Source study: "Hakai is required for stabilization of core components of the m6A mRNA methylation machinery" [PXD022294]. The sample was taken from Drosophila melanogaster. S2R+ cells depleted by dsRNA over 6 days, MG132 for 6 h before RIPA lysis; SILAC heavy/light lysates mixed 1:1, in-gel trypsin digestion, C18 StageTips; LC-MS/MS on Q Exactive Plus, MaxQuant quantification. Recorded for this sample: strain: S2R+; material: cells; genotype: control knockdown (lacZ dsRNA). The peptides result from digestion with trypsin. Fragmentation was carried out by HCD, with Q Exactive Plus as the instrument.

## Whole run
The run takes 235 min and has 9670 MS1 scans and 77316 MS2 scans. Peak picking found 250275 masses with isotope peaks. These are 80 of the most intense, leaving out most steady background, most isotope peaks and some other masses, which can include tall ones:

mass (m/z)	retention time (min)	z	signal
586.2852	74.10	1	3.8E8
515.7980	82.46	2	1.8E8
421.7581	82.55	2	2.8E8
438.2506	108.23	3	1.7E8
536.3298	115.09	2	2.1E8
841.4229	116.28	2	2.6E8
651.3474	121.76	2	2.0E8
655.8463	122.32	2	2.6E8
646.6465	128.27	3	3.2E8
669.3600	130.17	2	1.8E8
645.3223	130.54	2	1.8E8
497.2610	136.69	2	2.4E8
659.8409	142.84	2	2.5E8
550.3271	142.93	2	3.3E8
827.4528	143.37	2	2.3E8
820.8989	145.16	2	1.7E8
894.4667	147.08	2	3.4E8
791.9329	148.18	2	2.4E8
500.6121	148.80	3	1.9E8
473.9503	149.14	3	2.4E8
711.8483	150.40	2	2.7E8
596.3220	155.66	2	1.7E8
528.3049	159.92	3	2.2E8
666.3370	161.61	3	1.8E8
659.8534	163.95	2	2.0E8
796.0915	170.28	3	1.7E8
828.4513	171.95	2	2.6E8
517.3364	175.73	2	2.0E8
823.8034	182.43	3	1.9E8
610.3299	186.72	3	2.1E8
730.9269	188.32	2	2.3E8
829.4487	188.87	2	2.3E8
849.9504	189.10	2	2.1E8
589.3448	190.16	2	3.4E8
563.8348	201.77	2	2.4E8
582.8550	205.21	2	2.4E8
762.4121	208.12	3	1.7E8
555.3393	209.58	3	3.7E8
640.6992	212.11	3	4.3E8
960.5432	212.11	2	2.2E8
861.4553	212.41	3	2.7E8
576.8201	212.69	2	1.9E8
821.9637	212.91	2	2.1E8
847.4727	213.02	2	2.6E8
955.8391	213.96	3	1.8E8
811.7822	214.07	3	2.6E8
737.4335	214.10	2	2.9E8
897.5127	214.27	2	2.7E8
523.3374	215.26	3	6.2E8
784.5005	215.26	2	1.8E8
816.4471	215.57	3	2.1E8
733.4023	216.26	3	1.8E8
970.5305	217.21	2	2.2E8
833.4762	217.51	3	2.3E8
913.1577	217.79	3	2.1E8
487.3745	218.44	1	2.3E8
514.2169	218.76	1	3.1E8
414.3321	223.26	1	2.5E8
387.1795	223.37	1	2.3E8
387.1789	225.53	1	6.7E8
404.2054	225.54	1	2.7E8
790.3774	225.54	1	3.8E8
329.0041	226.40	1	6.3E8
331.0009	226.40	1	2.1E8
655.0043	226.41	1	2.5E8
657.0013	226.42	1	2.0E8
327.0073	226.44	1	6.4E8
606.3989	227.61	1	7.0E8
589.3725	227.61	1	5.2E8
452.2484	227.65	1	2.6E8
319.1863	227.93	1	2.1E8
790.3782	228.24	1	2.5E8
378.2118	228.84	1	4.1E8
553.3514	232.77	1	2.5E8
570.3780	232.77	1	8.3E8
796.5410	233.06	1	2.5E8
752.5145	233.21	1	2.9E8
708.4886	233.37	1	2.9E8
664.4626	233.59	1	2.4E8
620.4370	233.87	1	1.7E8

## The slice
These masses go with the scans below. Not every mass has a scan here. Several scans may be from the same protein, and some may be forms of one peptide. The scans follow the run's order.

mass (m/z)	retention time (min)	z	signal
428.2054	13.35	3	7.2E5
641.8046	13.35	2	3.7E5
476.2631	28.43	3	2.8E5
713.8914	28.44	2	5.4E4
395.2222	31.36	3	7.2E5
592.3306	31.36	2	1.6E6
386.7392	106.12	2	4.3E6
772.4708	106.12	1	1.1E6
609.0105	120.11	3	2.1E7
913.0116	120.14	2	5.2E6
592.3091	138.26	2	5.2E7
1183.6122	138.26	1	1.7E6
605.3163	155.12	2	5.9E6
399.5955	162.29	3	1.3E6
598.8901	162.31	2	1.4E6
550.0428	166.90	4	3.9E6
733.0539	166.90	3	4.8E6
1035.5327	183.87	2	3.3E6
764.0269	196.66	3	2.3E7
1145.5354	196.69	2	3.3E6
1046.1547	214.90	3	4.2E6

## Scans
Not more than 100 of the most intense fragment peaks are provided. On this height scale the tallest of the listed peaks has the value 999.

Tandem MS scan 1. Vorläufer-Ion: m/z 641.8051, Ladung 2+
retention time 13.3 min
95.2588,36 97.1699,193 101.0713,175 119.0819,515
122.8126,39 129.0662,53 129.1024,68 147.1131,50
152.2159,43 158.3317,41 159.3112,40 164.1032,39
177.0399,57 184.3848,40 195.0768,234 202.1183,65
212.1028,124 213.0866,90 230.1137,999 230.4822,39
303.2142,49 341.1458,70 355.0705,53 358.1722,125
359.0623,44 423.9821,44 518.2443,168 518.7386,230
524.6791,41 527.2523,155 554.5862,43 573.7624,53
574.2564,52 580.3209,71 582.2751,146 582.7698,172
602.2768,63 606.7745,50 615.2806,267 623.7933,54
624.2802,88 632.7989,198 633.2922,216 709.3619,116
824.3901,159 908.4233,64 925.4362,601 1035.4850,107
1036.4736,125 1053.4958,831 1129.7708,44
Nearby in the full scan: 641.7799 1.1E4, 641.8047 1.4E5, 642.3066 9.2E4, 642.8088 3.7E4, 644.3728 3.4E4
Marked peaks:
ion	m/z
b2	230.1137
y8	1053.4958
y7	925.4362
y8-NH3²⁺	518.7386
precursor-NH3²⁺	633.2922
precursor-H2O²⁺	632.7989
Imm-Q	101.0713
y9-NH3²⁺	582.7698
y8-H2O²⁺	518.2443
y6	824.3901
y8²⁺	527.2523
y9-H2O²⁺	582.2751
y8-NH3	1036.4736
b3	358.1722
b2-H2O	212.1028
y5	709.3619
y8-H2O	1035.4850
b2-NH3	213.0866
y4	580.3209
b3-NH3	341.1458
y1-H2O	129.1024
a2	202.1183
y1	147.1131
y2	303.2142
Suggested sequence: TQQTDENYRK (0.99)
Source protein: leucine--tRNA ligase (LeuRS, Q8MRF8)

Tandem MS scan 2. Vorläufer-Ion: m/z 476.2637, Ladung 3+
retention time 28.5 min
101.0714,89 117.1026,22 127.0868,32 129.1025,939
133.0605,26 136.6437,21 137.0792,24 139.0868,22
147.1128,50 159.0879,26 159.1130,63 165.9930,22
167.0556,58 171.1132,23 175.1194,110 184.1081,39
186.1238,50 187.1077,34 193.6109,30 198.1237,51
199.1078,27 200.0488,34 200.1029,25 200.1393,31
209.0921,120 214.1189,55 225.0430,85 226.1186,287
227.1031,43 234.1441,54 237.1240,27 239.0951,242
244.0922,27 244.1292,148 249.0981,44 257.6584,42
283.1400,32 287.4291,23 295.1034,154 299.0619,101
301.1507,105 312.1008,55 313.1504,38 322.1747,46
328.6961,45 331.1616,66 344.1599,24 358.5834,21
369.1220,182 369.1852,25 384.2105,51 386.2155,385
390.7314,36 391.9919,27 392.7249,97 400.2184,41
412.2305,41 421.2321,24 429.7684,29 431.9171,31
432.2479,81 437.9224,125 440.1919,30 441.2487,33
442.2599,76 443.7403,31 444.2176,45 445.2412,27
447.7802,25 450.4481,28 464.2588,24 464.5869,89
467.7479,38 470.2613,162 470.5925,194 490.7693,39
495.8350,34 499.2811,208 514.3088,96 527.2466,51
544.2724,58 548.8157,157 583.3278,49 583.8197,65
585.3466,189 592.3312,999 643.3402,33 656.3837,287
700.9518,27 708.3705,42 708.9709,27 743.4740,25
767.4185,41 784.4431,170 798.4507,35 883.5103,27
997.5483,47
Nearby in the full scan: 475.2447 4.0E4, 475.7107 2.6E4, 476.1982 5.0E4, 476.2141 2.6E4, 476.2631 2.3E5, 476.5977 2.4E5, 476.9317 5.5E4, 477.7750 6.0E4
Marked peaks:
ion	m/z
y11²⁺	592.3312
y3	386.2155
b2-H2O	226.1186
y6	656.3837
y9²⁺	499.2811
precursor-NH3³⁺	470.5925
y5	585.3466
y7	784.4431
precursor-H2O³⁺	470.2613
y10²⁺	548.8157
b2	244.1292
y12³⁺	437.9224
y1	175.1194
internal-SVN	301.1507
y7²⁺	392.7249
y4	514.3088
Imm-Q	101.0714
y8²⁺	442.2599
b3	331.1616
y11-NH3²⁺	583.8197
internal-SV-CO	159.1130
b5	544.2724
internal-VN	214.1189
y7-NH3²⁺	384.2105
b5-NH3	527.2466
internal-VN-CO	186.1238
y11-H2O²⁺	583.3278
y9	997.5483
b6²⁺	322.1747
y6²⁺	328.6961
b2-NH3	227.1031
y4²⁺	257.6584
internal-SVNV	400.2184
y7-NH3	767.4185
y9-NH3²⁺	490.7693
b3-H2O	313.1504
internal-SV	187.1077
b6	643.3402
internal-VNVQ	441.2487
internal-SVN-H2O	283.1400
internal-AK	200.1393
y3²⁺	193.6109
y8	883.5103
y3-NH3	369.1852
internal-QA	200.1029
Suggested sequence: DKSVNVQAAKPNR (0.99)
Source protein: leucine--tRNA ligase (LeuRS, Q8MRF8)

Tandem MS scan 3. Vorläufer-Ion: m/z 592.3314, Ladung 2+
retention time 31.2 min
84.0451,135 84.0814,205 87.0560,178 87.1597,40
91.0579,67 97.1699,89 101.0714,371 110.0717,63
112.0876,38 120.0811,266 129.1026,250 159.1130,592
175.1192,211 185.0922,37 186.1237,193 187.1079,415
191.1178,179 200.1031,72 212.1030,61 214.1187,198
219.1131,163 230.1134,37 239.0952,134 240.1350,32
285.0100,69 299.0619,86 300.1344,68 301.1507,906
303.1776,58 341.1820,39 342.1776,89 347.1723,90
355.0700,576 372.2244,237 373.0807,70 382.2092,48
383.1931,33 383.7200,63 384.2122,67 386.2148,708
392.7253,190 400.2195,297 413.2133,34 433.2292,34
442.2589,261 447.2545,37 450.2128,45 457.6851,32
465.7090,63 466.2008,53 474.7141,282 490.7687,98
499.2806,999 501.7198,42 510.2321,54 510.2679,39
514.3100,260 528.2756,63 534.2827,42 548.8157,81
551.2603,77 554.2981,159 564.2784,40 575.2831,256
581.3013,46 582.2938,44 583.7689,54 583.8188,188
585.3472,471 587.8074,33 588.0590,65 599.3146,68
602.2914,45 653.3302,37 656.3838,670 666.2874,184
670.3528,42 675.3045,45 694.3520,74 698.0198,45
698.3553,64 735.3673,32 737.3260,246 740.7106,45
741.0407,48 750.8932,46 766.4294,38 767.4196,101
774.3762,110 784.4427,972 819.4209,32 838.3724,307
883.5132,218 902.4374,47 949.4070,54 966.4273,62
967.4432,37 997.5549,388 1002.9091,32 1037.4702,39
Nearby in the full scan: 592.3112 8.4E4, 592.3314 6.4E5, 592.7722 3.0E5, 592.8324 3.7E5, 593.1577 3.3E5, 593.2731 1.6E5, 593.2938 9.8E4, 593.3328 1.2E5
Relative to scan 2, this peptide measures about 243.12 Da lighter. Shared peaks include scan 2's y6, y7, y7²⁺, y8, y8²⁺, y9, y9²⁺ and y10²⁺. Moved by the same mass: that scan's b5 to 301.1507 (b3 here), b6 to 400.2195 (b4 here).
Marked peaks:
ion	m/z
y9²⁺	499.2806
y7	784.4427
b3	301.1507
y3	386.2148
y6	656.3838
a2	159.1130
y5	585.3472
b2	187.1079
y9	997.5549
Imm-Q	101.0714
b4	400.2195
y8²⁺	442.2589
y4	514.3100
a4	372.2244
y8	883.5132
y1	175.1192
Imm-K-NH3	84.0814
internal-VN	214.1187
internal-VN-CO	186.1237
y7²⁺	392.7253
precursor-NH3²⁺	583.8188
Imm-N	87.0560
Imm-Q-NH3	84.0451
y7-NH3	767.4196
y9-NH3²⁺	490.7687
internal-NVQ	342.1776
y10²⁺	548.8157
internal-QA	200.1031
b6	599.3146
y7-NH3²⁺	384.2122
b5	528.2756
internal-PN	212.1030
b4-H2O	382.2092
b6-H2O	581.3013
b6-NH3	582.2938
b7	670.3528
b5-H2O	510.2679
Imm-R-NH3	112.0876
b7-NH3	653.3302
internal-NVQA	413.2133
b4-NH3	383.1931
Suggested sequence: SVNVQAAKPNR (0.99)
Source protein: leucine--tRNA ligase (LeuRS, Q8MRF8)

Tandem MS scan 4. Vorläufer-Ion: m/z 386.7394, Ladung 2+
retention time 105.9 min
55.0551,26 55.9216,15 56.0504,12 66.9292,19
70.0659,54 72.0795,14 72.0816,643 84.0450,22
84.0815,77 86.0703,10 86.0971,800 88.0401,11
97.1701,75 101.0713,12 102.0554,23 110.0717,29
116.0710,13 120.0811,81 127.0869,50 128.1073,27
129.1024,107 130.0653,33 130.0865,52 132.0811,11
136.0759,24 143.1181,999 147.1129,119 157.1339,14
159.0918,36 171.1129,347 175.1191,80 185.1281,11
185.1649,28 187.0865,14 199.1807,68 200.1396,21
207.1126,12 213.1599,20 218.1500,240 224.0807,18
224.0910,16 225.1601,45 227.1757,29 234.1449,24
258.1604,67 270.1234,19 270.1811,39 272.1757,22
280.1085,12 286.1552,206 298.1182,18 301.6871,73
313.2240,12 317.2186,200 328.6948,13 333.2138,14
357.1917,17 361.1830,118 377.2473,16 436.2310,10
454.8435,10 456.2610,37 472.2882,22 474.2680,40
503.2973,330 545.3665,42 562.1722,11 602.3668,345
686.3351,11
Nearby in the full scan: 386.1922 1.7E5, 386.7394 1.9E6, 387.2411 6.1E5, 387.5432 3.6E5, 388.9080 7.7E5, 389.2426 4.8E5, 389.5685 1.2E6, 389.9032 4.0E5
Marked peaks:
ion	m/z
a2	143.1181
Imm-L/I	86.0971
Imm-V	72.0816
b2	171.1129
y5	602.3668
y4	503.2973
y2	218.1500
internal-VW	286.1552
y3	317.2186
y1	147.1129
y1-H2O	129.1024
Imm-K-NH3	84.0815
y5²⁺	301.6871
internal-VW-CO	258.1604
y1-NH3	130.0865
b3	270.1811
b4	456.2610
Imm-W	159.0918
internal-LV-CO	185.1649
y2-H2O	200.1396
internal-LV	213.1599
internal-WVA	357.1917
Suggested sequence: GLVWVAK (0.95)
Source protein: leucine--tRNA ligase (LeuRS, Q8MRF8)

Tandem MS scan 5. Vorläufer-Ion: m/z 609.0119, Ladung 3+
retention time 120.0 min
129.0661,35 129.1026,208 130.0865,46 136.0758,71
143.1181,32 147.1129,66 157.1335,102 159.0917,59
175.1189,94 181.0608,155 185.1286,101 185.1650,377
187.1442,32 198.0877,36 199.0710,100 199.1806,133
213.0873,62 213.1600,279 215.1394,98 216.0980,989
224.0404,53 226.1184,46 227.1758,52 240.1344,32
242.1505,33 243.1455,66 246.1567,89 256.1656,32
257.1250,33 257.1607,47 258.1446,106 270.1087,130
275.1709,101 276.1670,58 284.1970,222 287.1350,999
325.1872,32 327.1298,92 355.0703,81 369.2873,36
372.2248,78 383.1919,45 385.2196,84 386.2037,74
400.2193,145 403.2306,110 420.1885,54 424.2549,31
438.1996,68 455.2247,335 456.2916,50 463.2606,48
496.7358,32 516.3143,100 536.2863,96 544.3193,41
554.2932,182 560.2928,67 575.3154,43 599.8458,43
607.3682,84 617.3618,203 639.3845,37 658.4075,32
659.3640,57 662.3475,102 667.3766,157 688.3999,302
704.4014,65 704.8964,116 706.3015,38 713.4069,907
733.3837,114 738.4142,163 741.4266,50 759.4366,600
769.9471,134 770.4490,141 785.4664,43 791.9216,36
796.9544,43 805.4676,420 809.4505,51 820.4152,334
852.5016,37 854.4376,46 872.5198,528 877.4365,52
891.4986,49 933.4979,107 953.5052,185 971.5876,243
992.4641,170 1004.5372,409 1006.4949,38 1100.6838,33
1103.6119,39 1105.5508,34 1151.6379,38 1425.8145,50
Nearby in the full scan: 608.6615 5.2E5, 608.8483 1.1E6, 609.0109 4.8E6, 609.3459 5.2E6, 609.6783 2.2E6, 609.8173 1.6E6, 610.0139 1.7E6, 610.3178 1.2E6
Marked peaks:
ion	m/z
b3	287.1350
b2	216.0980
y13²⁺	713.4069
y7	759.4366
y8	872.5198
y15²⁺	805.4676
internal-VI-CO	185.1650
internal-PDNK	455.2247
y6	688.3999
internal-VI	213.1600
y9	971.5876
internal-VIA	284.1970
y1-H2O	129.1026
y5	617.3618
b9	953.5052
internal-PDNKV	554.2932
internal-PDNKVI	667.3766
b4	400.2193
y14²⁺ 13C	770.4490
y14²⁺	769.9471
b3-NH3	270.1087
y13-NH3²⁺	704.8964
y3	403.2306
y2-NH3	258.1446
internal-AL-CO	157.1335
y2	275.1709
internal-AL	185.1286
y4	516.3143
b2-NH3	199.0710
internal-TL	215.1394
internal-PDN	327.1298
y3-H2O	385.2196
y11²⁺	607.3682
a4	372.2248
y3-NH3	386.2037
y1	147.1129
internal-NK	243.1455
y13-H2O²⁺	704.4014
internal-PD	213.0873
y7-H2O	741.4266
y13	1425.8145
y2-H2O	257.1607
b8	854.4376
y1-NH3	130.0865
b4-NH3	383.1919
y15-NH3²⁺	796.9544
b2-H2O	198.0877
internal-QQ	257.1250
internal-LQ	242.1505
internal-TL-CO	187.1442
internal-IAA	256.1656
Suggested sequence: SQALPDNKVIAATLQQK (0.99)
Source protein: leucine--tRNA ligase (LeuRS, Q8MRF8)

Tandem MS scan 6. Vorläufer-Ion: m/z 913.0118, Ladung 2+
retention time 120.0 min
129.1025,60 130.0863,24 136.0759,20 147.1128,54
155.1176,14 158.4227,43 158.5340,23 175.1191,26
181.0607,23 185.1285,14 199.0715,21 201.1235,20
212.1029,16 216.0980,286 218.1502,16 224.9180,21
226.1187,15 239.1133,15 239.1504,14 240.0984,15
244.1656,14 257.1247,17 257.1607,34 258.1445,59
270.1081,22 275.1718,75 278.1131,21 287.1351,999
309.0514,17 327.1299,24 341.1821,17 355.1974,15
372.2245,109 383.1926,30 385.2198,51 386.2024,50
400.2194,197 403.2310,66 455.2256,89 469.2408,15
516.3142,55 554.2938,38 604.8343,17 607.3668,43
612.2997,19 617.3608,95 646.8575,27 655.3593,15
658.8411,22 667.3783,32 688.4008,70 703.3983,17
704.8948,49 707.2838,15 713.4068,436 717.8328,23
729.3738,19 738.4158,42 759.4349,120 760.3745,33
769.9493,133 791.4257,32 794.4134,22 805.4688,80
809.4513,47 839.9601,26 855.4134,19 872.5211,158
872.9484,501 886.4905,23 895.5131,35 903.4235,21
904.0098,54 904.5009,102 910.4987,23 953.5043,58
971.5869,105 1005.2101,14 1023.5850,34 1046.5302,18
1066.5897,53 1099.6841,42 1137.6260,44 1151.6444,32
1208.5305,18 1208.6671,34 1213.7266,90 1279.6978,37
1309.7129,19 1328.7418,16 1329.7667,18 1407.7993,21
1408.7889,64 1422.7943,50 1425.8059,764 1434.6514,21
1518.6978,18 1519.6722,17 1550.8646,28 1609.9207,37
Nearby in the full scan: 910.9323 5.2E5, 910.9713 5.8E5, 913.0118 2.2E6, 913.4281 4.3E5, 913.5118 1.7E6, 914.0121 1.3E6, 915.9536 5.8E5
The same neutral mass as scan 5, in a different charge state and at about the same time. Shared peaks include scan 5's y7, y8, y9, y11²⁺, y13, y13²⁺, y14²⁺ and y15²⁺.
Marked peaks:
ion	m/z
b3	287.1351
y13	1425.8059
y13²⁺	713.4068
b2	216.0980
b4	400.2194
y8	872.5211
y14²⁺	769.9493
y7	759.4349
a4	372.2245
y9	971.5869
precursor-NH3²⁺	904.5009
y5	617.3608
y11	1213.7266
internal-PDNK	455.2256
y15²⁺	805.4688
y2	275.1718
y6	688.4008
y3	403.2310
y13-NH3	1408.7889
y1-H2O	129.1025
y2-NH3	258.1445
b9	953.5043
y4	516.3142
y1	147.1128
precursor-H2O²⁺	904.0098
b10	1066.5897
y3-H2O	385.2198
y3-NH3	386.2024
b14	1422.7943
y13-NH3²⁺	704.8948
b11	1137.6260
y11²⁺	607.3668
y10	1099.6841
internal-PDNKV	554.2938
y15	1609.9207
y2-H2O	257.1607
b12	1208.6671
internal-PDNKVI	667.3783
b4-NH3	383.1926
b15	1550.8646
b16²⁺	839.9601
y1-NH3	130.0863
internal-PDN	327.1299
b3-NH3	270.1081
b2-NH3	199.0715
y13-H2O	1407.7993
b6	612.2997
b13	1309.7129
b12²⁺	604.8343
internal-QQ	257.1247
y12	1328.7418
b13²⁺	655.3593
internal-AL	185.1285
Suggested sequence: SQALPDNKVIAATLQQK (0.99)
Source protein: leucine--tRNA ligase (LeuRS, Q8MRF8)

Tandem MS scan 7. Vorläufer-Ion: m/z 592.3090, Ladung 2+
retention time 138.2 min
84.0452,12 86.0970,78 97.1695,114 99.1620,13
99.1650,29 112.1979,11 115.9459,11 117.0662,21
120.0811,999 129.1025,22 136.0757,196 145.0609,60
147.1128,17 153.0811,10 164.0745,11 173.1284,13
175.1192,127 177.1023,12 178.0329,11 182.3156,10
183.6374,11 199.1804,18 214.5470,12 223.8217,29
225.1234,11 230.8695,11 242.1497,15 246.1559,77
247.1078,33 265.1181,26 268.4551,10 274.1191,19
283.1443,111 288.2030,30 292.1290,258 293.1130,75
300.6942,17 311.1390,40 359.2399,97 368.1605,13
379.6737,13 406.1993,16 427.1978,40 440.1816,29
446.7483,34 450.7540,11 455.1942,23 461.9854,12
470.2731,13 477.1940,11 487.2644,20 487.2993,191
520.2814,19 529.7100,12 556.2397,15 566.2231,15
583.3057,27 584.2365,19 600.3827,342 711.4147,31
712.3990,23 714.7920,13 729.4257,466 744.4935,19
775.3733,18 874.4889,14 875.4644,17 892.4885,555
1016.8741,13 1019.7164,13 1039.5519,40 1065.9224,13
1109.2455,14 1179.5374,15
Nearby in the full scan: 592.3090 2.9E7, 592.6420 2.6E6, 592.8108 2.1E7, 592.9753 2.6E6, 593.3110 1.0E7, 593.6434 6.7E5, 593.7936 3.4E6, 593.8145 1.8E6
Marked peaks:
ion	m/z
Imm-F	120.0811
y7	892.4885
y6	729.4257
y5	600.3827
b3	292.1290
Imm-Y	136.0757
y4	487.2993
y1	175.1192
internal-FY-CO	283.1443
y3	359.2399
Imm-L/I	86.0970
y2	246.1559
internal-YE	293.1130
b2	145.0609
a4	427.1978
y8	1039.5519
internal-FY	311.1390
y7²⁺	446.7483
y6-H2O	711.4147
internal-FYE	440.1816
precursor-H2O²⁺	583.3057
internal-YE-CO	265.1181
y6-NH3	712.3990
b4	455.1942
a2	117.0662
b5	584.2365
b3-H2O	274.1191
y8²⁺	520.2814
y5²⁺	300.6942
y7-NH3	875.4644
internal-YEL	406.1993
a5	556.2397
b5-H2O	566.2231
internal-LQ	242.1497
y4-NH3	470.2731
internal-GFY	368.1605
Imm-E-H2O	84.0452
Suggested sequence: SGFYELQLAR (0.99)
Source protein: leucine--tRNA ligase (LeuRS, Q8MRF8)

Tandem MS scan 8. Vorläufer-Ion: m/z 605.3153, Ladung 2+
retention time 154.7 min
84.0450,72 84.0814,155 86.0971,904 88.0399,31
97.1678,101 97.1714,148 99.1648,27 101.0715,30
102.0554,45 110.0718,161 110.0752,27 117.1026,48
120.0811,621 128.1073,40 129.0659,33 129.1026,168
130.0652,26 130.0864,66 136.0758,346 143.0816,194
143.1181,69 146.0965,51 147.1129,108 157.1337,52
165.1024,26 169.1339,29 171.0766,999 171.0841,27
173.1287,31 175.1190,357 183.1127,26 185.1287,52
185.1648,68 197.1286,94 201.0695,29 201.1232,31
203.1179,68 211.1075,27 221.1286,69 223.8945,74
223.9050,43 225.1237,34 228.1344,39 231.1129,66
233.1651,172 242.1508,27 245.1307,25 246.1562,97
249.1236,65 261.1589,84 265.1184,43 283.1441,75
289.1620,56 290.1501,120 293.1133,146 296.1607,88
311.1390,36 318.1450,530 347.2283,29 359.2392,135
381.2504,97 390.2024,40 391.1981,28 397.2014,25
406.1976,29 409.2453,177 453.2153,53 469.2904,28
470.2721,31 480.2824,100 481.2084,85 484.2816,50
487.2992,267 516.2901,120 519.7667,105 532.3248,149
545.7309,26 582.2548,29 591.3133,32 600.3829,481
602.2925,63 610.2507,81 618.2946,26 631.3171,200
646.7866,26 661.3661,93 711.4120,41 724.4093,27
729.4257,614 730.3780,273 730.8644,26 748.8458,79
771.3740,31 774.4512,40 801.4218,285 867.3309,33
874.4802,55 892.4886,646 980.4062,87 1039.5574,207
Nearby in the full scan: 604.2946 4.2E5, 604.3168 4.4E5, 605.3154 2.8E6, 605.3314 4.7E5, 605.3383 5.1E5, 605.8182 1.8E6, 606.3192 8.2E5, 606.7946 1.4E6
Relative to scan 7, the neutral mass is about 26.01 Da heavier. The peaks in common include scan 7's y1, y2, y3, y4, y5, y6, y7 and y8. Moved by the same mass: scan 7's b2 to 171.0766, b3 to 318.1450, b4 to 481.2084, b5 to 610.2507.
Marked peaks:
ion	m/z
b2	171.0766
Imm-L/I	86.0971
y7	892.4886
Imm-F	120.0811
y6	729.4257
b3	318.1450
y5	600.3829
y1	175.1190
Imm-Y	136.0758
y4	487.2992
y8	1039.5574
a2	143.0816
internal-YE	293.1133
y3	359.2392
a3	290.1501
y2	246.1562
b4	481.2084
b5	610.2507
internal-FY-CO	283.1441
Imm-E-H2O	84.0450
y7-H2O	874.4802
a4	453.2153
internal-LA	185.1287
internal-LA-CO	157.1337
Imm-E	102.0554
internal-YE-CO	265.1184
y6-H2O	711.4120
internal-FY	311.1390
y4-NH3	470.2721
Imm-Q	101.0715
internal-YEL	406.1976
a5	582.2548
y4-H2O	469.2904
internal-LQ	242.1508
Suggested sequence: [Delta:H(2)C(2)]-SGFYELQLAR (0.85)
Source protein: leucine--tRNA ligase (LeuRS, Q8MRF8)

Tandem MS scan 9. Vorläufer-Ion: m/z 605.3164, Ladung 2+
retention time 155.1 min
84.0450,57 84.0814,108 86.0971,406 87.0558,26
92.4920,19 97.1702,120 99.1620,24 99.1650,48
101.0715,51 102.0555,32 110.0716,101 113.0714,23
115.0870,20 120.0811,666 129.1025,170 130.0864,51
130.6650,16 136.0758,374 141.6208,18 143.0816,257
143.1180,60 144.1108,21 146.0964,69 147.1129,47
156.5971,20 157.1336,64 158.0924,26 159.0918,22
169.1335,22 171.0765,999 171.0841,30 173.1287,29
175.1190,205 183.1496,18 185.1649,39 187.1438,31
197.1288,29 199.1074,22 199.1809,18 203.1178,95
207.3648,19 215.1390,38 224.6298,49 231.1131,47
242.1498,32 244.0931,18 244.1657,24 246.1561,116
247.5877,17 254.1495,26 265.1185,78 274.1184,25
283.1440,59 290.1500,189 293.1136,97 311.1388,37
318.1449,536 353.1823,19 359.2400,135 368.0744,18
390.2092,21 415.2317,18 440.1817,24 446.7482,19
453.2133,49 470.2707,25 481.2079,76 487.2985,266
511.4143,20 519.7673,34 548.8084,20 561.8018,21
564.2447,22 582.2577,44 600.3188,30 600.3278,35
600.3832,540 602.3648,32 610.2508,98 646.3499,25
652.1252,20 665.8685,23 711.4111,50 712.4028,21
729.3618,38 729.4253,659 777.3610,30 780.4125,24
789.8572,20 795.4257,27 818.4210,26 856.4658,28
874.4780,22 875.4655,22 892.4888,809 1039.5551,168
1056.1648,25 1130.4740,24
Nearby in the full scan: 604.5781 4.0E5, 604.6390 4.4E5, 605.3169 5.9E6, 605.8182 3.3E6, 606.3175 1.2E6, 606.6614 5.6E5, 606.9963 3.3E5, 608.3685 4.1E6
The same precursor as scan 8 and at about the same time. Recurring here: that scan's y1, y2, y3, y4, y5, y6, y7 and y8.
Marked peaks:
ion	m/z
b2	171.0765
y7	892.4888
Imm-F	120.0811
y6	729.4253
y5	600.3832
b3	318.1449
Imm-L/I	86.0971
Imm-Y	136.0758
y4	487.2985
a2	143.0816
y1	175.1190
a3	290.1500
y8	1039.5551
y3	359.2400
y2	246.1561
b5	610.2508
internal-YE	293.1136
internal-YE-CO	265.1185
b4	481.2079
internal-FY-CO	283.1440
Imm-E-H2O	84.0450
Imm-Q	101.0715
y6-H2O	711.4111
a4	453.2133
a5	582.2577
internal-FY	311.1388
Imm-E	102.0555
internal-LQ	242.1498
y1-NH3	158.0924
y4-NH3	470.2707
internal-FYE	440.1817
y7-NH3	875.4655
y7-H2O	874.4780
y6-NH3	712.4028
y7²⁺	446.7482
Suggested sequence: [Delta:H(2)C(2)]-SGFYELQLAR (0.80)
Source protein: leucine--tRNA ligase (LeuRS, Q8MRF8), if the peptide is right

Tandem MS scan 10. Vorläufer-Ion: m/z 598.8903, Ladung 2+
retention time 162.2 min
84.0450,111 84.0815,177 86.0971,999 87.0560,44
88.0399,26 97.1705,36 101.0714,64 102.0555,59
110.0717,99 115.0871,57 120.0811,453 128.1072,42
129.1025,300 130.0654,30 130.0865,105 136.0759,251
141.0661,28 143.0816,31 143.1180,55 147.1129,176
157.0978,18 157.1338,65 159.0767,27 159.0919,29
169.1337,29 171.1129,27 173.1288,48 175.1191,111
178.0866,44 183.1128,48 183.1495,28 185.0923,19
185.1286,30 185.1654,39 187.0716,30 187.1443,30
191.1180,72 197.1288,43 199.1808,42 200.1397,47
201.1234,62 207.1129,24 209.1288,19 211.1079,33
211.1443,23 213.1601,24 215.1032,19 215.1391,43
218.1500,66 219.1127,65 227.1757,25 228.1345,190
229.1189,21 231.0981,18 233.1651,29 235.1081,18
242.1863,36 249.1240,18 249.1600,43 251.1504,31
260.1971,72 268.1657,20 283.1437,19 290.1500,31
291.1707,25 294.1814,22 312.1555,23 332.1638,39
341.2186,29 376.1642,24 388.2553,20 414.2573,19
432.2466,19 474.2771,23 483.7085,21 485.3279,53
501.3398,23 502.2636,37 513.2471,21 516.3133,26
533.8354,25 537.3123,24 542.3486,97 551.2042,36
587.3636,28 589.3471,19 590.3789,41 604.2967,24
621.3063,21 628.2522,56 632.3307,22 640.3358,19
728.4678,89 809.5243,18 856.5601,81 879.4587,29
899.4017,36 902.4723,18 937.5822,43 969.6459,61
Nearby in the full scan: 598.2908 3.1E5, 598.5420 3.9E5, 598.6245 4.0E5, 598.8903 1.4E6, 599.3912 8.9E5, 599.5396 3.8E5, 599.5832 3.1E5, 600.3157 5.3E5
Marked peaks:
ion	m/z
Imm-L/I	86.0971
y1-H2O	129.1025
b2	228.1345
Imm-K-NH3	84.0815
y1	147.1129
Imm-Q-NH3	84.0450
y1-NH3	130.0865
y9²⁺	542.3486
y6	728.4678
y7	856.5601
y2	260.1971
Imm-Q	101.0714
y8	969.6459
y8²⁺	485.3279
a2	200.1397
Imm-N	87.0560
b8	937.5822
precursor-NH3²⁺	590.3789
y2-H2O	242.1863
b2-NH3	211.1079
b3	341.2186
y9-NH3²⁺	533.8354
y4	501.3398
y3	388.2553
b7	809.5243
Suggested sequence: LNLKNLLQIK (0.99)
Source protein: leucine--tRNA ligase (LeuRS, Q8MRF8)

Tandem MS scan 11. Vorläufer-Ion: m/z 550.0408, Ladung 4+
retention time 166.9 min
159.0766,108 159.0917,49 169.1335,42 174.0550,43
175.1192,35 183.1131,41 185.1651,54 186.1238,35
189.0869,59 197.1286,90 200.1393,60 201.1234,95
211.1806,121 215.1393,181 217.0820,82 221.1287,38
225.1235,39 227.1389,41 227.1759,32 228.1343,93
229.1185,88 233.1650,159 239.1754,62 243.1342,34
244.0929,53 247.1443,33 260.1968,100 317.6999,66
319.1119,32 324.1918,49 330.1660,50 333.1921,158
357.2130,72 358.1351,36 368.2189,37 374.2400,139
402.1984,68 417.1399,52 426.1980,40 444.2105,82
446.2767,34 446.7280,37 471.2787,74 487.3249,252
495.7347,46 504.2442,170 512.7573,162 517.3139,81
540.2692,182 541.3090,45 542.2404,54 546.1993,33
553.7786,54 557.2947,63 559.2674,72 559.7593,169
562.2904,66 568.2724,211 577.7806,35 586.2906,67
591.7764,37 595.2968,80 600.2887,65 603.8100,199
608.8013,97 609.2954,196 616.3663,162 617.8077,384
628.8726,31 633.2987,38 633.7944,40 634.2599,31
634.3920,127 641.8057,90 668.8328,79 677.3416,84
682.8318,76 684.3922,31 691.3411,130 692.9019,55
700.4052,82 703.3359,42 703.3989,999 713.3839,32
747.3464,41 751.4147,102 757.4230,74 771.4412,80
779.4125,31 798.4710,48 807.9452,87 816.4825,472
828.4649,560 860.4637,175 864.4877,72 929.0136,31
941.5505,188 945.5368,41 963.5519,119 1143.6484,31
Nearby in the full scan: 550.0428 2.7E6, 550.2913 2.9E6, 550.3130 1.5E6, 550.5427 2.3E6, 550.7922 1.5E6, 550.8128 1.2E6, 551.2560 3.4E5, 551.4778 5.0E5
Marked peaks:
ion	m/z
y6	703.3989
y7	816.4825
b11²⁺	617.8077
y4	487.3249
b10²⁺	568.2724
b11-NH3²⁺	609.2954
internal-EL-CO	215.1393
b9²⁺	504.2442
b10-NH3²⁺	559.7593
y5	616.3663
y3	374.2400
b12²⁺	691.3411
y8	963.5519
internal-GT	159.0766
y2	260.1968
b11-H2O²⁺	608.8013
internal-LS	201.1234
internal-QV	228.1343
internal-SELN	444.2105
internal-TD	217.0820
b12-NH3²⁺	682.8318
b10-H2O²⁺	559.2674
y3-NH3	357.2130
b4	402.1984
internal-QV-CO	200.1393
internal-TD-CO	189.0869
internal-DQ	244.0929
internal-LSE	330.1660
y7-H2O	798.4710
b9-NH3²⁺	495.7347
internal-LS-H2O	183.1131
y8-H2O	945.5368
internal-EL-H2O	225.1235
b8²⁺	446.7280
internal-NDQ	358.1351
b2	186.1238
internal-EL	243.1342
internal-VF	247.1443
Suggested sequence: KGTDKTFNDQVFLSELNLK (0.99)
Source protein: leucine--tRNA ligase (LeuRS, Q8MRF8)

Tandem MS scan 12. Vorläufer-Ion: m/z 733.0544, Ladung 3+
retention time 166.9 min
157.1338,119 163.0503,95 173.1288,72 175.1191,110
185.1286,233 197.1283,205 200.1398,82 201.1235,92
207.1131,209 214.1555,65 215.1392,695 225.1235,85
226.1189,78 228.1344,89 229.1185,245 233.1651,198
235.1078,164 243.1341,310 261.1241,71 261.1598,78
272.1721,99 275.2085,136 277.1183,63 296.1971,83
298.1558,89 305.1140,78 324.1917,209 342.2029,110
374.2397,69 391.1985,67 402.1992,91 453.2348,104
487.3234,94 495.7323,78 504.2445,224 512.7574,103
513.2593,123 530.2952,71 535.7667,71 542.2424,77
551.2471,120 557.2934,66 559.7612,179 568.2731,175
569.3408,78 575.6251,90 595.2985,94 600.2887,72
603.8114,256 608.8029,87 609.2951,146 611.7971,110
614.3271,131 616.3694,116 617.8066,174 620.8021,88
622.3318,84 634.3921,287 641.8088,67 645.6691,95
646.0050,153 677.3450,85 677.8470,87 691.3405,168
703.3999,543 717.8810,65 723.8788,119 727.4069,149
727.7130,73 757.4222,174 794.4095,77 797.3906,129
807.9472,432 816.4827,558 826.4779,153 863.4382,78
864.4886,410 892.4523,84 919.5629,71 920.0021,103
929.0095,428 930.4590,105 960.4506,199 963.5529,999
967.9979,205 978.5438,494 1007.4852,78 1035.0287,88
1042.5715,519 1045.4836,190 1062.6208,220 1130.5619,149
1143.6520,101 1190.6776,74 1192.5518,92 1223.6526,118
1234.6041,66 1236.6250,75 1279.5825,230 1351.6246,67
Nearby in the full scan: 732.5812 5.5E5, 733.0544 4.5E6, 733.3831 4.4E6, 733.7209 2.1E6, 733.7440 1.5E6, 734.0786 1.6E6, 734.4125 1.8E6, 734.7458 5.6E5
The same neutral mass as scan 11, at another charge and at about the same time. Recurring here: that scan's b11²⁺, b12²⁺, y3, y4, y5, y6, y7 and y8.
Marked peaks:
ion	m/z
y8	963.5529
y7	816.4827
y6	703.3999
b9²⁺	504.2445
y9	1062.6208
b10-NH3²⁺	559.7612
b10²⁺	568.2731
b11²⁺	617.8066
b12²⁺	691.3405
b11-NH3²⁺	609.2951
y5	616.3694
y4	487.3234
b4	402.1992
y18²⁺	1035.0287
b11-H2O²⁺	608.8029
b8	892.4523
b9-NH3²⁺	495.7323
b9	1007.4852
y10	1190.6776
b5	530.2952
y3	374.2397
b11	1234.6041
Suggested sequence: KGTDKTFNDQVFLSELNLK (0.99)
Source protein: leucine--tRNA ligase (LeuRS, Q8MRF8)

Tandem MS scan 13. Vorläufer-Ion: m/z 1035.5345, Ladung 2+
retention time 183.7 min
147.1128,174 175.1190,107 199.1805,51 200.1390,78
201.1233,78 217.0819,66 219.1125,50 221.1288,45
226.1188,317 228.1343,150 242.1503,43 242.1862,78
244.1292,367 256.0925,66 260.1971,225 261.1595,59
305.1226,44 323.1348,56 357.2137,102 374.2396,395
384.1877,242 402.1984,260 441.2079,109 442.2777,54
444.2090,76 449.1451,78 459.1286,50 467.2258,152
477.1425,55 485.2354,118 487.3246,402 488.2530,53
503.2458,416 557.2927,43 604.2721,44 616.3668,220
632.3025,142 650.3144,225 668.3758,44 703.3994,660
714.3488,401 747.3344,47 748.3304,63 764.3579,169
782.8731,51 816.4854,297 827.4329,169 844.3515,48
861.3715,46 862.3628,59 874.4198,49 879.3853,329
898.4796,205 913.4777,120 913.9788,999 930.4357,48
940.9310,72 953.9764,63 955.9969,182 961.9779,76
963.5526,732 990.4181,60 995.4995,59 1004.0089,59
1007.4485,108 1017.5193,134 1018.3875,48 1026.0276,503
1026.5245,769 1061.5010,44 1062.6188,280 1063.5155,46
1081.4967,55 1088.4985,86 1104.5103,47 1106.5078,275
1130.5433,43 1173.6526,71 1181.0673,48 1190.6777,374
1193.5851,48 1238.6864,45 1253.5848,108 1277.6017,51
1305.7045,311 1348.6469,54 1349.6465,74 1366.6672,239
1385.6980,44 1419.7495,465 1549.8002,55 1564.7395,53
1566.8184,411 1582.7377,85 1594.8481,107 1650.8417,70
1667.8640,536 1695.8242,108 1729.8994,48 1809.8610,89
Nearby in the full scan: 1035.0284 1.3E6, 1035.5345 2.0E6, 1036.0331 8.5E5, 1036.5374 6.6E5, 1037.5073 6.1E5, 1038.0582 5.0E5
Marked peaks:
ion	m/z
precursor-NH3²⁺	1026.5245
y8	963.5526
y6	703.3994
y14	1667.8640
precursor-H2O²⁺	1026.0276
y12	1419.7495
b5	503.2458
y13	1566.8184
y4	487.3246
y3	374.2396
y10	1190.6777
internal-DK	244.1292
b8	879.3853
y11	1305.7045
y7	816.4854
y9	1062.6188
b10	1106.5078
b4	402.1984
b4-H2O	384.1877
b12	1366.6672
y2	260.1971
b6	650.3144
y5	616.3668
y15²⁺	898.4796
y16²⁺	955.9969
y1	147.1128
b7	764.3579
internal-QV	228.1343
b6-H2O	632.3025
b5-H2O	485.2354
b15	1695.8242
b11	1253.5848
b9	1007.4485
y3-NH3	357.2137
b16	1809.8610
b10-H2O	1088.4985
b14	1582.7377
internal-QV-CO	200.1390
y2-H2O	242.1862
internal-LS	201.1233
internal-SELN	444.2090
b17²⁺	961.9779
b12-NH3	1349.6465
y10-NH3	1173.6526
y14-NH3	1650.8417
b3-H2O	256.0925
internal-TD	217.0819
b9-NH3	990.4181
internal-FL	261.1595
b8-NH3	862.3628
y13-NH3	1549.8002
b12-H2O	1348.6469
b14-H2O	1564.7395
b14-H2O²⁺	782.8731
b7-NH3	747.3344
b8-H2O	861.3715
Suggested sequence: GTDKTFNDQVFLSELNLK isolated at M+1 (0.99)
Source protein: leucine--tRNA ligase (LeuRS, Q8MRF8)

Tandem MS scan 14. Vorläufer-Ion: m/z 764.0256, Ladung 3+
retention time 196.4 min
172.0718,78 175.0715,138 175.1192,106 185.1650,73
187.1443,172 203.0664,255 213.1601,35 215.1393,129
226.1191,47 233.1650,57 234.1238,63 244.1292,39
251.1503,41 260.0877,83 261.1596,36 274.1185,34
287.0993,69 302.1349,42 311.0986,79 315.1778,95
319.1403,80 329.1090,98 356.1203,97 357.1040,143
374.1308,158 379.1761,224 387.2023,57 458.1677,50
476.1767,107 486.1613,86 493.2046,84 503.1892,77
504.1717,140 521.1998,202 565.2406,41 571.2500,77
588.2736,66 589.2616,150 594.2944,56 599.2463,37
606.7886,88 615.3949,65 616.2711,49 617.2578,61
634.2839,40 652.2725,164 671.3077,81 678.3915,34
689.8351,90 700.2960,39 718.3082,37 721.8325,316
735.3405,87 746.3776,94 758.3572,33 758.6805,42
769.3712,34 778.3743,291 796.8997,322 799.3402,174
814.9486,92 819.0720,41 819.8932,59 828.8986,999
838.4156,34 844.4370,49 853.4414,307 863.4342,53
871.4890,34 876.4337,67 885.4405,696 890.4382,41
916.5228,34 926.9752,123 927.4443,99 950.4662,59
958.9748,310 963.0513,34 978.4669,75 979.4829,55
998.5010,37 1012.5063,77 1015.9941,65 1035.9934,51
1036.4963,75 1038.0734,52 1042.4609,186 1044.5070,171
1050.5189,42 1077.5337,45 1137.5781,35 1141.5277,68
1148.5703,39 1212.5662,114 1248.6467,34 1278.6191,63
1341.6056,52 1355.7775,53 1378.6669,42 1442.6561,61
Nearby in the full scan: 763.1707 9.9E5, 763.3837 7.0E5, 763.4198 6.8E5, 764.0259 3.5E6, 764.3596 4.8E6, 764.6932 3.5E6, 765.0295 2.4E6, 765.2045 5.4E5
Marked peaks:
ion	m/z
y15²⁺	828.8986
y16²⁺	885.4405
y15-CH4SO²⁺	796.8997
y13²⁺	721.8325
y17²⁺	958.9748
y16-CH4SO²⁺	853.4414
y14²⁺	778.3743
b2	203.0664
y3	379.1761
b5	521.1998
y9	1042.4609
y7	799.3402
internal-LT-CO	187.1443
y19²⁺	1044.5070
y6	652.2725
b4	374.1308
b4-NH3	357.1040
b5-NH3	504.1717
a2	175.0715
internal-LT	215.1393
y17-CH4SO²⁺	926.9752
y11	1212.5662
y1	175.1192
b4-H2O	356.1203
y3-CH4SO	315.1778
y14-CH4SO²⁺	746.3776
y13-CH4SO²⁺	689.8351
y11²⁺	606.7886
y7-CH4SO	735.3405
a5	493.2046
b3	260.0877
y12²⁺	671.3077
internal-GNF	319.1403
internal-GN	172.0718
b5-H2O	503.1892
y19-CH4SO²⁺	1012.5063
y9-CH4SO	978.4669
y19-NH3²⁺ 13C	1036.4963
internal-DGN	287.0993
y10	1141.5277
y16-H2O²⁺	876.4337
y6-CH4SO	588.2736
y18²⁺	1015.9941
y13	1442.6561
b6-NH3	617.2578
y17-NH3²⁺	950.4662
internal-FL-CO	233.1650
y8-CH4SO	863.4342
y12	1341.6056
y19-NH3²⁺	1035.9934
b6-H2O	616.2711
y10-CH4SO	1077.5337
internal-TEA	302.1349
y13-CH4SO	1378.6669
y5	565.2406
b6	634.2839
internal-DK	244.1292
y11-CH4SO	1148.5703
b7-NH3	718.3082
internal-FL	261.1596
y14-H2O²⁺	769.3712
y5-H2O²⁺	274.1185
precursor-NH3³⁺	758.3572
Suggested sequence: SDGNFLTLTEAVDKFSADGM[Oxidation]R (0.99)
Source protein: leucine--tRNA ligase (LeuRS, Q8MRF8)

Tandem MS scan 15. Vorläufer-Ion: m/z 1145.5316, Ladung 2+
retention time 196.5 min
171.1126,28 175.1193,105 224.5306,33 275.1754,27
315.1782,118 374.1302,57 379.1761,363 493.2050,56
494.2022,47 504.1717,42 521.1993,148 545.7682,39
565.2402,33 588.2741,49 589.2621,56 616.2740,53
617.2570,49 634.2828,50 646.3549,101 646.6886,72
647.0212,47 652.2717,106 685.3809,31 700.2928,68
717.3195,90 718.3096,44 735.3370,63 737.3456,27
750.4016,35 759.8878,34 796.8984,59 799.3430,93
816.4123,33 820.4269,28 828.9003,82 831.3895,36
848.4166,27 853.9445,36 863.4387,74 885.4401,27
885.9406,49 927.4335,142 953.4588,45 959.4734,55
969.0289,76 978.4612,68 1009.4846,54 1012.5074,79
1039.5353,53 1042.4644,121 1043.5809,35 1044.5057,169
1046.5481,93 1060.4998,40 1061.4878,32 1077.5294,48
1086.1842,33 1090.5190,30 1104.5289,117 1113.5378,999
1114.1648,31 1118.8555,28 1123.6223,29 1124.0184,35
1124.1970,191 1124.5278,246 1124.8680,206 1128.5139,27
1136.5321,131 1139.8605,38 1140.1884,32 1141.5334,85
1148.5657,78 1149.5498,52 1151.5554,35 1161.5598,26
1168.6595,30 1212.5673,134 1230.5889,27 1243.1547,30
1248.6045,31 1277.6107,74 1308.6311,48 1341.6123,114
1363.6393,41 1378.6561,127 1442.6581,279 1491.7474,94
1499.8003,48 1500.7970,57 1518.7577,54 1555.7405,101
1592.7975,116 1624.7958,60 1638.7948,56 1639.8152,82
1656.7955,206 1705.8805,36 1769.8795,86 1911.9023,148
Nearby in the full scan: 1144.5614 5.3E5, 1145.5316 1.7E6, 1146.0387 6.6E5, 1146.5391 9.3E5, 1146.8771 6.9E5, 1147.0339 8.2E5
Same neutral mass as scan 14, in a different charge state and at about the same time. Shared peaks include scan 14's y9, y10, y11, y12, y13, y15²⁺, y16²⁺ and y19²⁺.
Marked peaks:
ion	m/z
precursor-CH4SO²⁺	1113.5378
y3	379.1761
y13	1442.6581
y15	1656.7955
y19²⁺	1044.5057
b18	1911.9023
b5	521.1993
y8	927.4335
y11	1212.5673
precursor-H2O²⁺	1136.5321
y13-CH4SO	1378.6561
y9	1042.4644
y3-CH4SO	315.1782
y15-CH4SO	1592.7975
y12	1341.6123
y6	652.2717
y1	175.1193
y14	1555.7405
b14	1491.7474
y7	799.3430
b7-H2O	717.3195
y16	1769.8795
y10	1141.5334
y15²⁺	828.9003
y19-CH4SO²⁺	1012.5074
y11-CH4SO	1148.5657
y8-CH4SO	863.4387
y12-CH4SO	1277.6107
y9-CH4SO	978.4612
b7	735.3370
y15-CH4SO²⁺	796.8984
b4	374.1302
b15	1638.7948
a5	493.2050
b6-H2O	616.2740
b11	1149.5498
b6	634.2828
y16²⁺ 13C	885.9406
b6-NH3	617.2570
y6-CH4SO	588.2741
y10-CH4SO	1077.5294
y4	494.2022
b7-NH3	718.3096
b5-NH3	504.1717
b13	1363.6393
b10-H2O	1060.4998
b8-NH3	831.3895
y16-CH4SO	1705.8805
y5	565.2402
b10-NH3	1061.4878
b12	1248.6045
internal-AV	171.1126
b8	848.4166
b12-H2O	1230.5889
y16²⁺	885.4401
Suggested sequence: SDGNFLTLTEAVDKFSADGM[Oxidation]R (0.99)
Source protein: leucine--tRNA ligase (LeuRS, Q8MRF8)

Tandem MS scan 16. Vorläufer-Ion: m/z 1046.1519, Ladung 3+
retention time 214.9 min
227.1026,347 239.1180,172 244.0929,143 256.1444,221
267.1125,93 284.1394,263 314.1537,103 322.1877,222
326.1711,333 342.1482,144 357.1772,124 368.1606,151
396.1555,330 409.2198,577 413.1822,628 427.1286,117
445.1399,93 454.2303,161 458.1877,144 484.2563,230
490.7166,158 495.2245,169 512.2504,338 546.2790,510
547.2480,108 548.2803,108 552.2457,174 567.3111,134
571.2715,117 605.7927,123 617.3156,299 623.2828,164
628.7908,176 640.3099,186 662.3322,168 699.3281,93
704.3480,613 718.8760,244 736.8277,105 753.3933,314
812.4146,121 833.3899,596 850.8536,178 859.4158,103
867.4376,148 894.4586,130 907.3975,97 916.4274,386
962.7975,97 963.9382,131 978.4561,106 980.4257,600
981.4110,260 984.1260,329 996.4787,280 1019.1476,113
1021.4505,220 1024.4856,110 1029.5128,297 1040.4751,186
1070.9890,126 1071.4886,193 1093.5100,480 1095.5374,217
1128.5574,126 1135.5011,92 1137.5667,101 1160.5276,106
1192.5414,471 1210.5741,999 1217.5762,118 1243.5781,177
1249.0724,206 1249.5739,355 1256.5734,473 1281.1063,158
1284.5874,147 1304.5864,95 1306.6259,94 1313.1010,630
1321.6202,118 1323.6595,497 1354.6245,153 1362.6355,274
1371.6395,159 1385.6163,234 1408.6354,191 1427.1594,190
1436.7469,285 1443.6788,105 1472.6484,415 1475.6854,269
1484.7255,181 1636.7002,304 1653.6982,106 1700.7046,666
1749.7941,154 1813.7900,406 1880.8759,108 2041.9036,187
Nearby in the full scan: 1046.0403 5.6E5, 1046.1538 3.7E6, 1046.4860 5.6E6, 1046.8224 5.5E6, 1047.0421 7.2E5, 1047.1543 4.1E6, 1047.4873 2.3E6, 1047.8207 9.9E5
Marked peaks:
ion	m/z
b11	1210.5741
y13	1700.7046
y22²⁺	1313.1010
b3	413.1822
y6	704.3480
y8	980.4257
y7	833.3899
y3	409.2198
y4	546.2790
b12	1323.6595
y9	1093.5100
y10	1256.5734
y19²⁺	1192.5414
y12	1472.6484
y14	1813.7900
y8-CH4SO	916.4274
y20²⁺ 13C	1249.5739
internal-PE	227.1026
b4	512.2504
internal-PEV	326.1711
y25³⁺	984.1260
b7	753.3933
y13-CH4SO	1636.7002
y5	617.3156
y9-CH4SO	1029.5128
b13	1436.7469
b9	996.4787
y23²⁺	1362.6355
y25²⁺	1475.6854
b2	284.1394
y11	1385.6163
a4	484.2563
y2	322.1877
a2	256.1444
y16²⁺	1021.4505
b10	1095.5374
y20²⁺	1249.0724
y17²⁺ 13C	1071.4886
y24²⁺	1427.1594
y16	2041.9036
b6	640.3099
precursor-NH3³⁺	1040.4751
y13²⁺	850.8536
y10²⁺	628.7908
internal-PEVGA	454.2303
y8²⁺	490.7166
y22-CH4SO²⁺	1281.1063
y14-CH4SO	1749.7941
b8	867.4376
y21²⁺	1284.5874
internal-LC[Nethylmaleimide]	342.1482
internal-NEVD	458.1877
internal-NE	244.0929
internal-PEVGAI	567.3111
y15²⁺	963.9382
y17²⁺	1070.9890
internal-INE	357.1772
y11-CH4SO	1321.6202
internal-C[Nethylmaleimide]SE-H2O	427.1286
b16	1880.8759
y19-CH4SO²⁺	1160.5276
y25-CH4SO²⁺	1443.6788
y12²⁺	736.8277
internal-LC[Nethylmaleimide]-CO	314.1537
y14²⁺	907.3975
y22-NH3²⁺	1304.5864
b12-NH3	1306.6259
internal-C[Nethylmaleimide]SE	445.1399
y18²⁺	1135.5011
Suggested sequence: WPEVGAINEVDILC[Nethylmaleimide]SEYLM[Oxidation]ESAHSFR (0.99)
Source protein: leucine--tRNA ligase (LeuRS, Q8MRF8)

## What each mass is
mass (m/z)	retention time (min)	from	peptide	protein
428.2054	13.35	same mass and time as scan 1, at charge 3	TQQTDENYRK	LeuRS
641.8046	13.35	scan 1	TQQTDENYRK	LeuRS
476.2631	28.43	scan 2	DKSVNVQAAKPNR	LeuRS
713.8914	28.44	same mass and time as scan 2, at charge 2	DKSVNVQAAKPNR	LeuRS
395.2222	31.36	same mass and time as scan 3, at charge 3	SVNVQAAKPNR	LeuRS
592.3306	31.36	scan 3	SVNVQAAKPNR	LeuRS
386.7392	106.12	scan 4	GLVWVAK	LeuRS
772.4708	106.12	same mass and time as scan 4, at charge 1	GLVWVAK	LeuRS
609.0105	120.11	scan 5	SQALPDNKVIAATLQQK	LeuRS
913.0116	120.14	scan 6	SQALPDNKVIAATLQQK	LeuRS
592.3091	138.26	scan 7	SGFYELQLAR	LeuRS
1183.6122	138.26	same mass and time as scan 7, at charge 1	SGFYELQLAR	LeuRS
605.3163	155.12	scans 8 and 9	[Delta:H(2)C(2)]-SGFYELQLAR	LeuRS
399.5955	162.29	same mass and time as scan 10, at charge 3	LNLKNLLQIK	LeuRS
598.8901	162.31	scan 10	LNLKNLLQIK	LeuRS
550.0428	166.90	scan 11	KGTDKTFNDQVFLSELNLK	LeuRS
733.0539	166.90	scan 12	KGTDKTFNDQVFLSELNLK	LeuRS
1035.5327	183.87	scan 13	GTDKTFNDQVFLSELNLK isolated at M+1	LeuRS
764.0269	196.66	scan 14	SDGNFLTLTEAVDKFSADGM[Oxidation]R	LeuRS
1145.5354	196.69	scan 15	SDGNFLTLTEAVDKFSADGM[Oxidation]R	LeuRS
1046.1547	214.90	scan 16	WPEVGAINEVDILC[Nethylmaleimide]SEYLM[Oxidation]ESAHSFR	LeuRS

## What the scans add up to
- Scans 1, 2, 3, 4, 5, 6, 7, 8, 10, 11, 12, 13, 14, 15 and 16: 11 peptides of leucine--tRNA ligase (LeuRS, Q8MRF8). These scans cover residues 721-741, 787-815, 824-833, 887-922, 928-947 and 967-983 of its 1182 residues. Scan 9 may belong here too.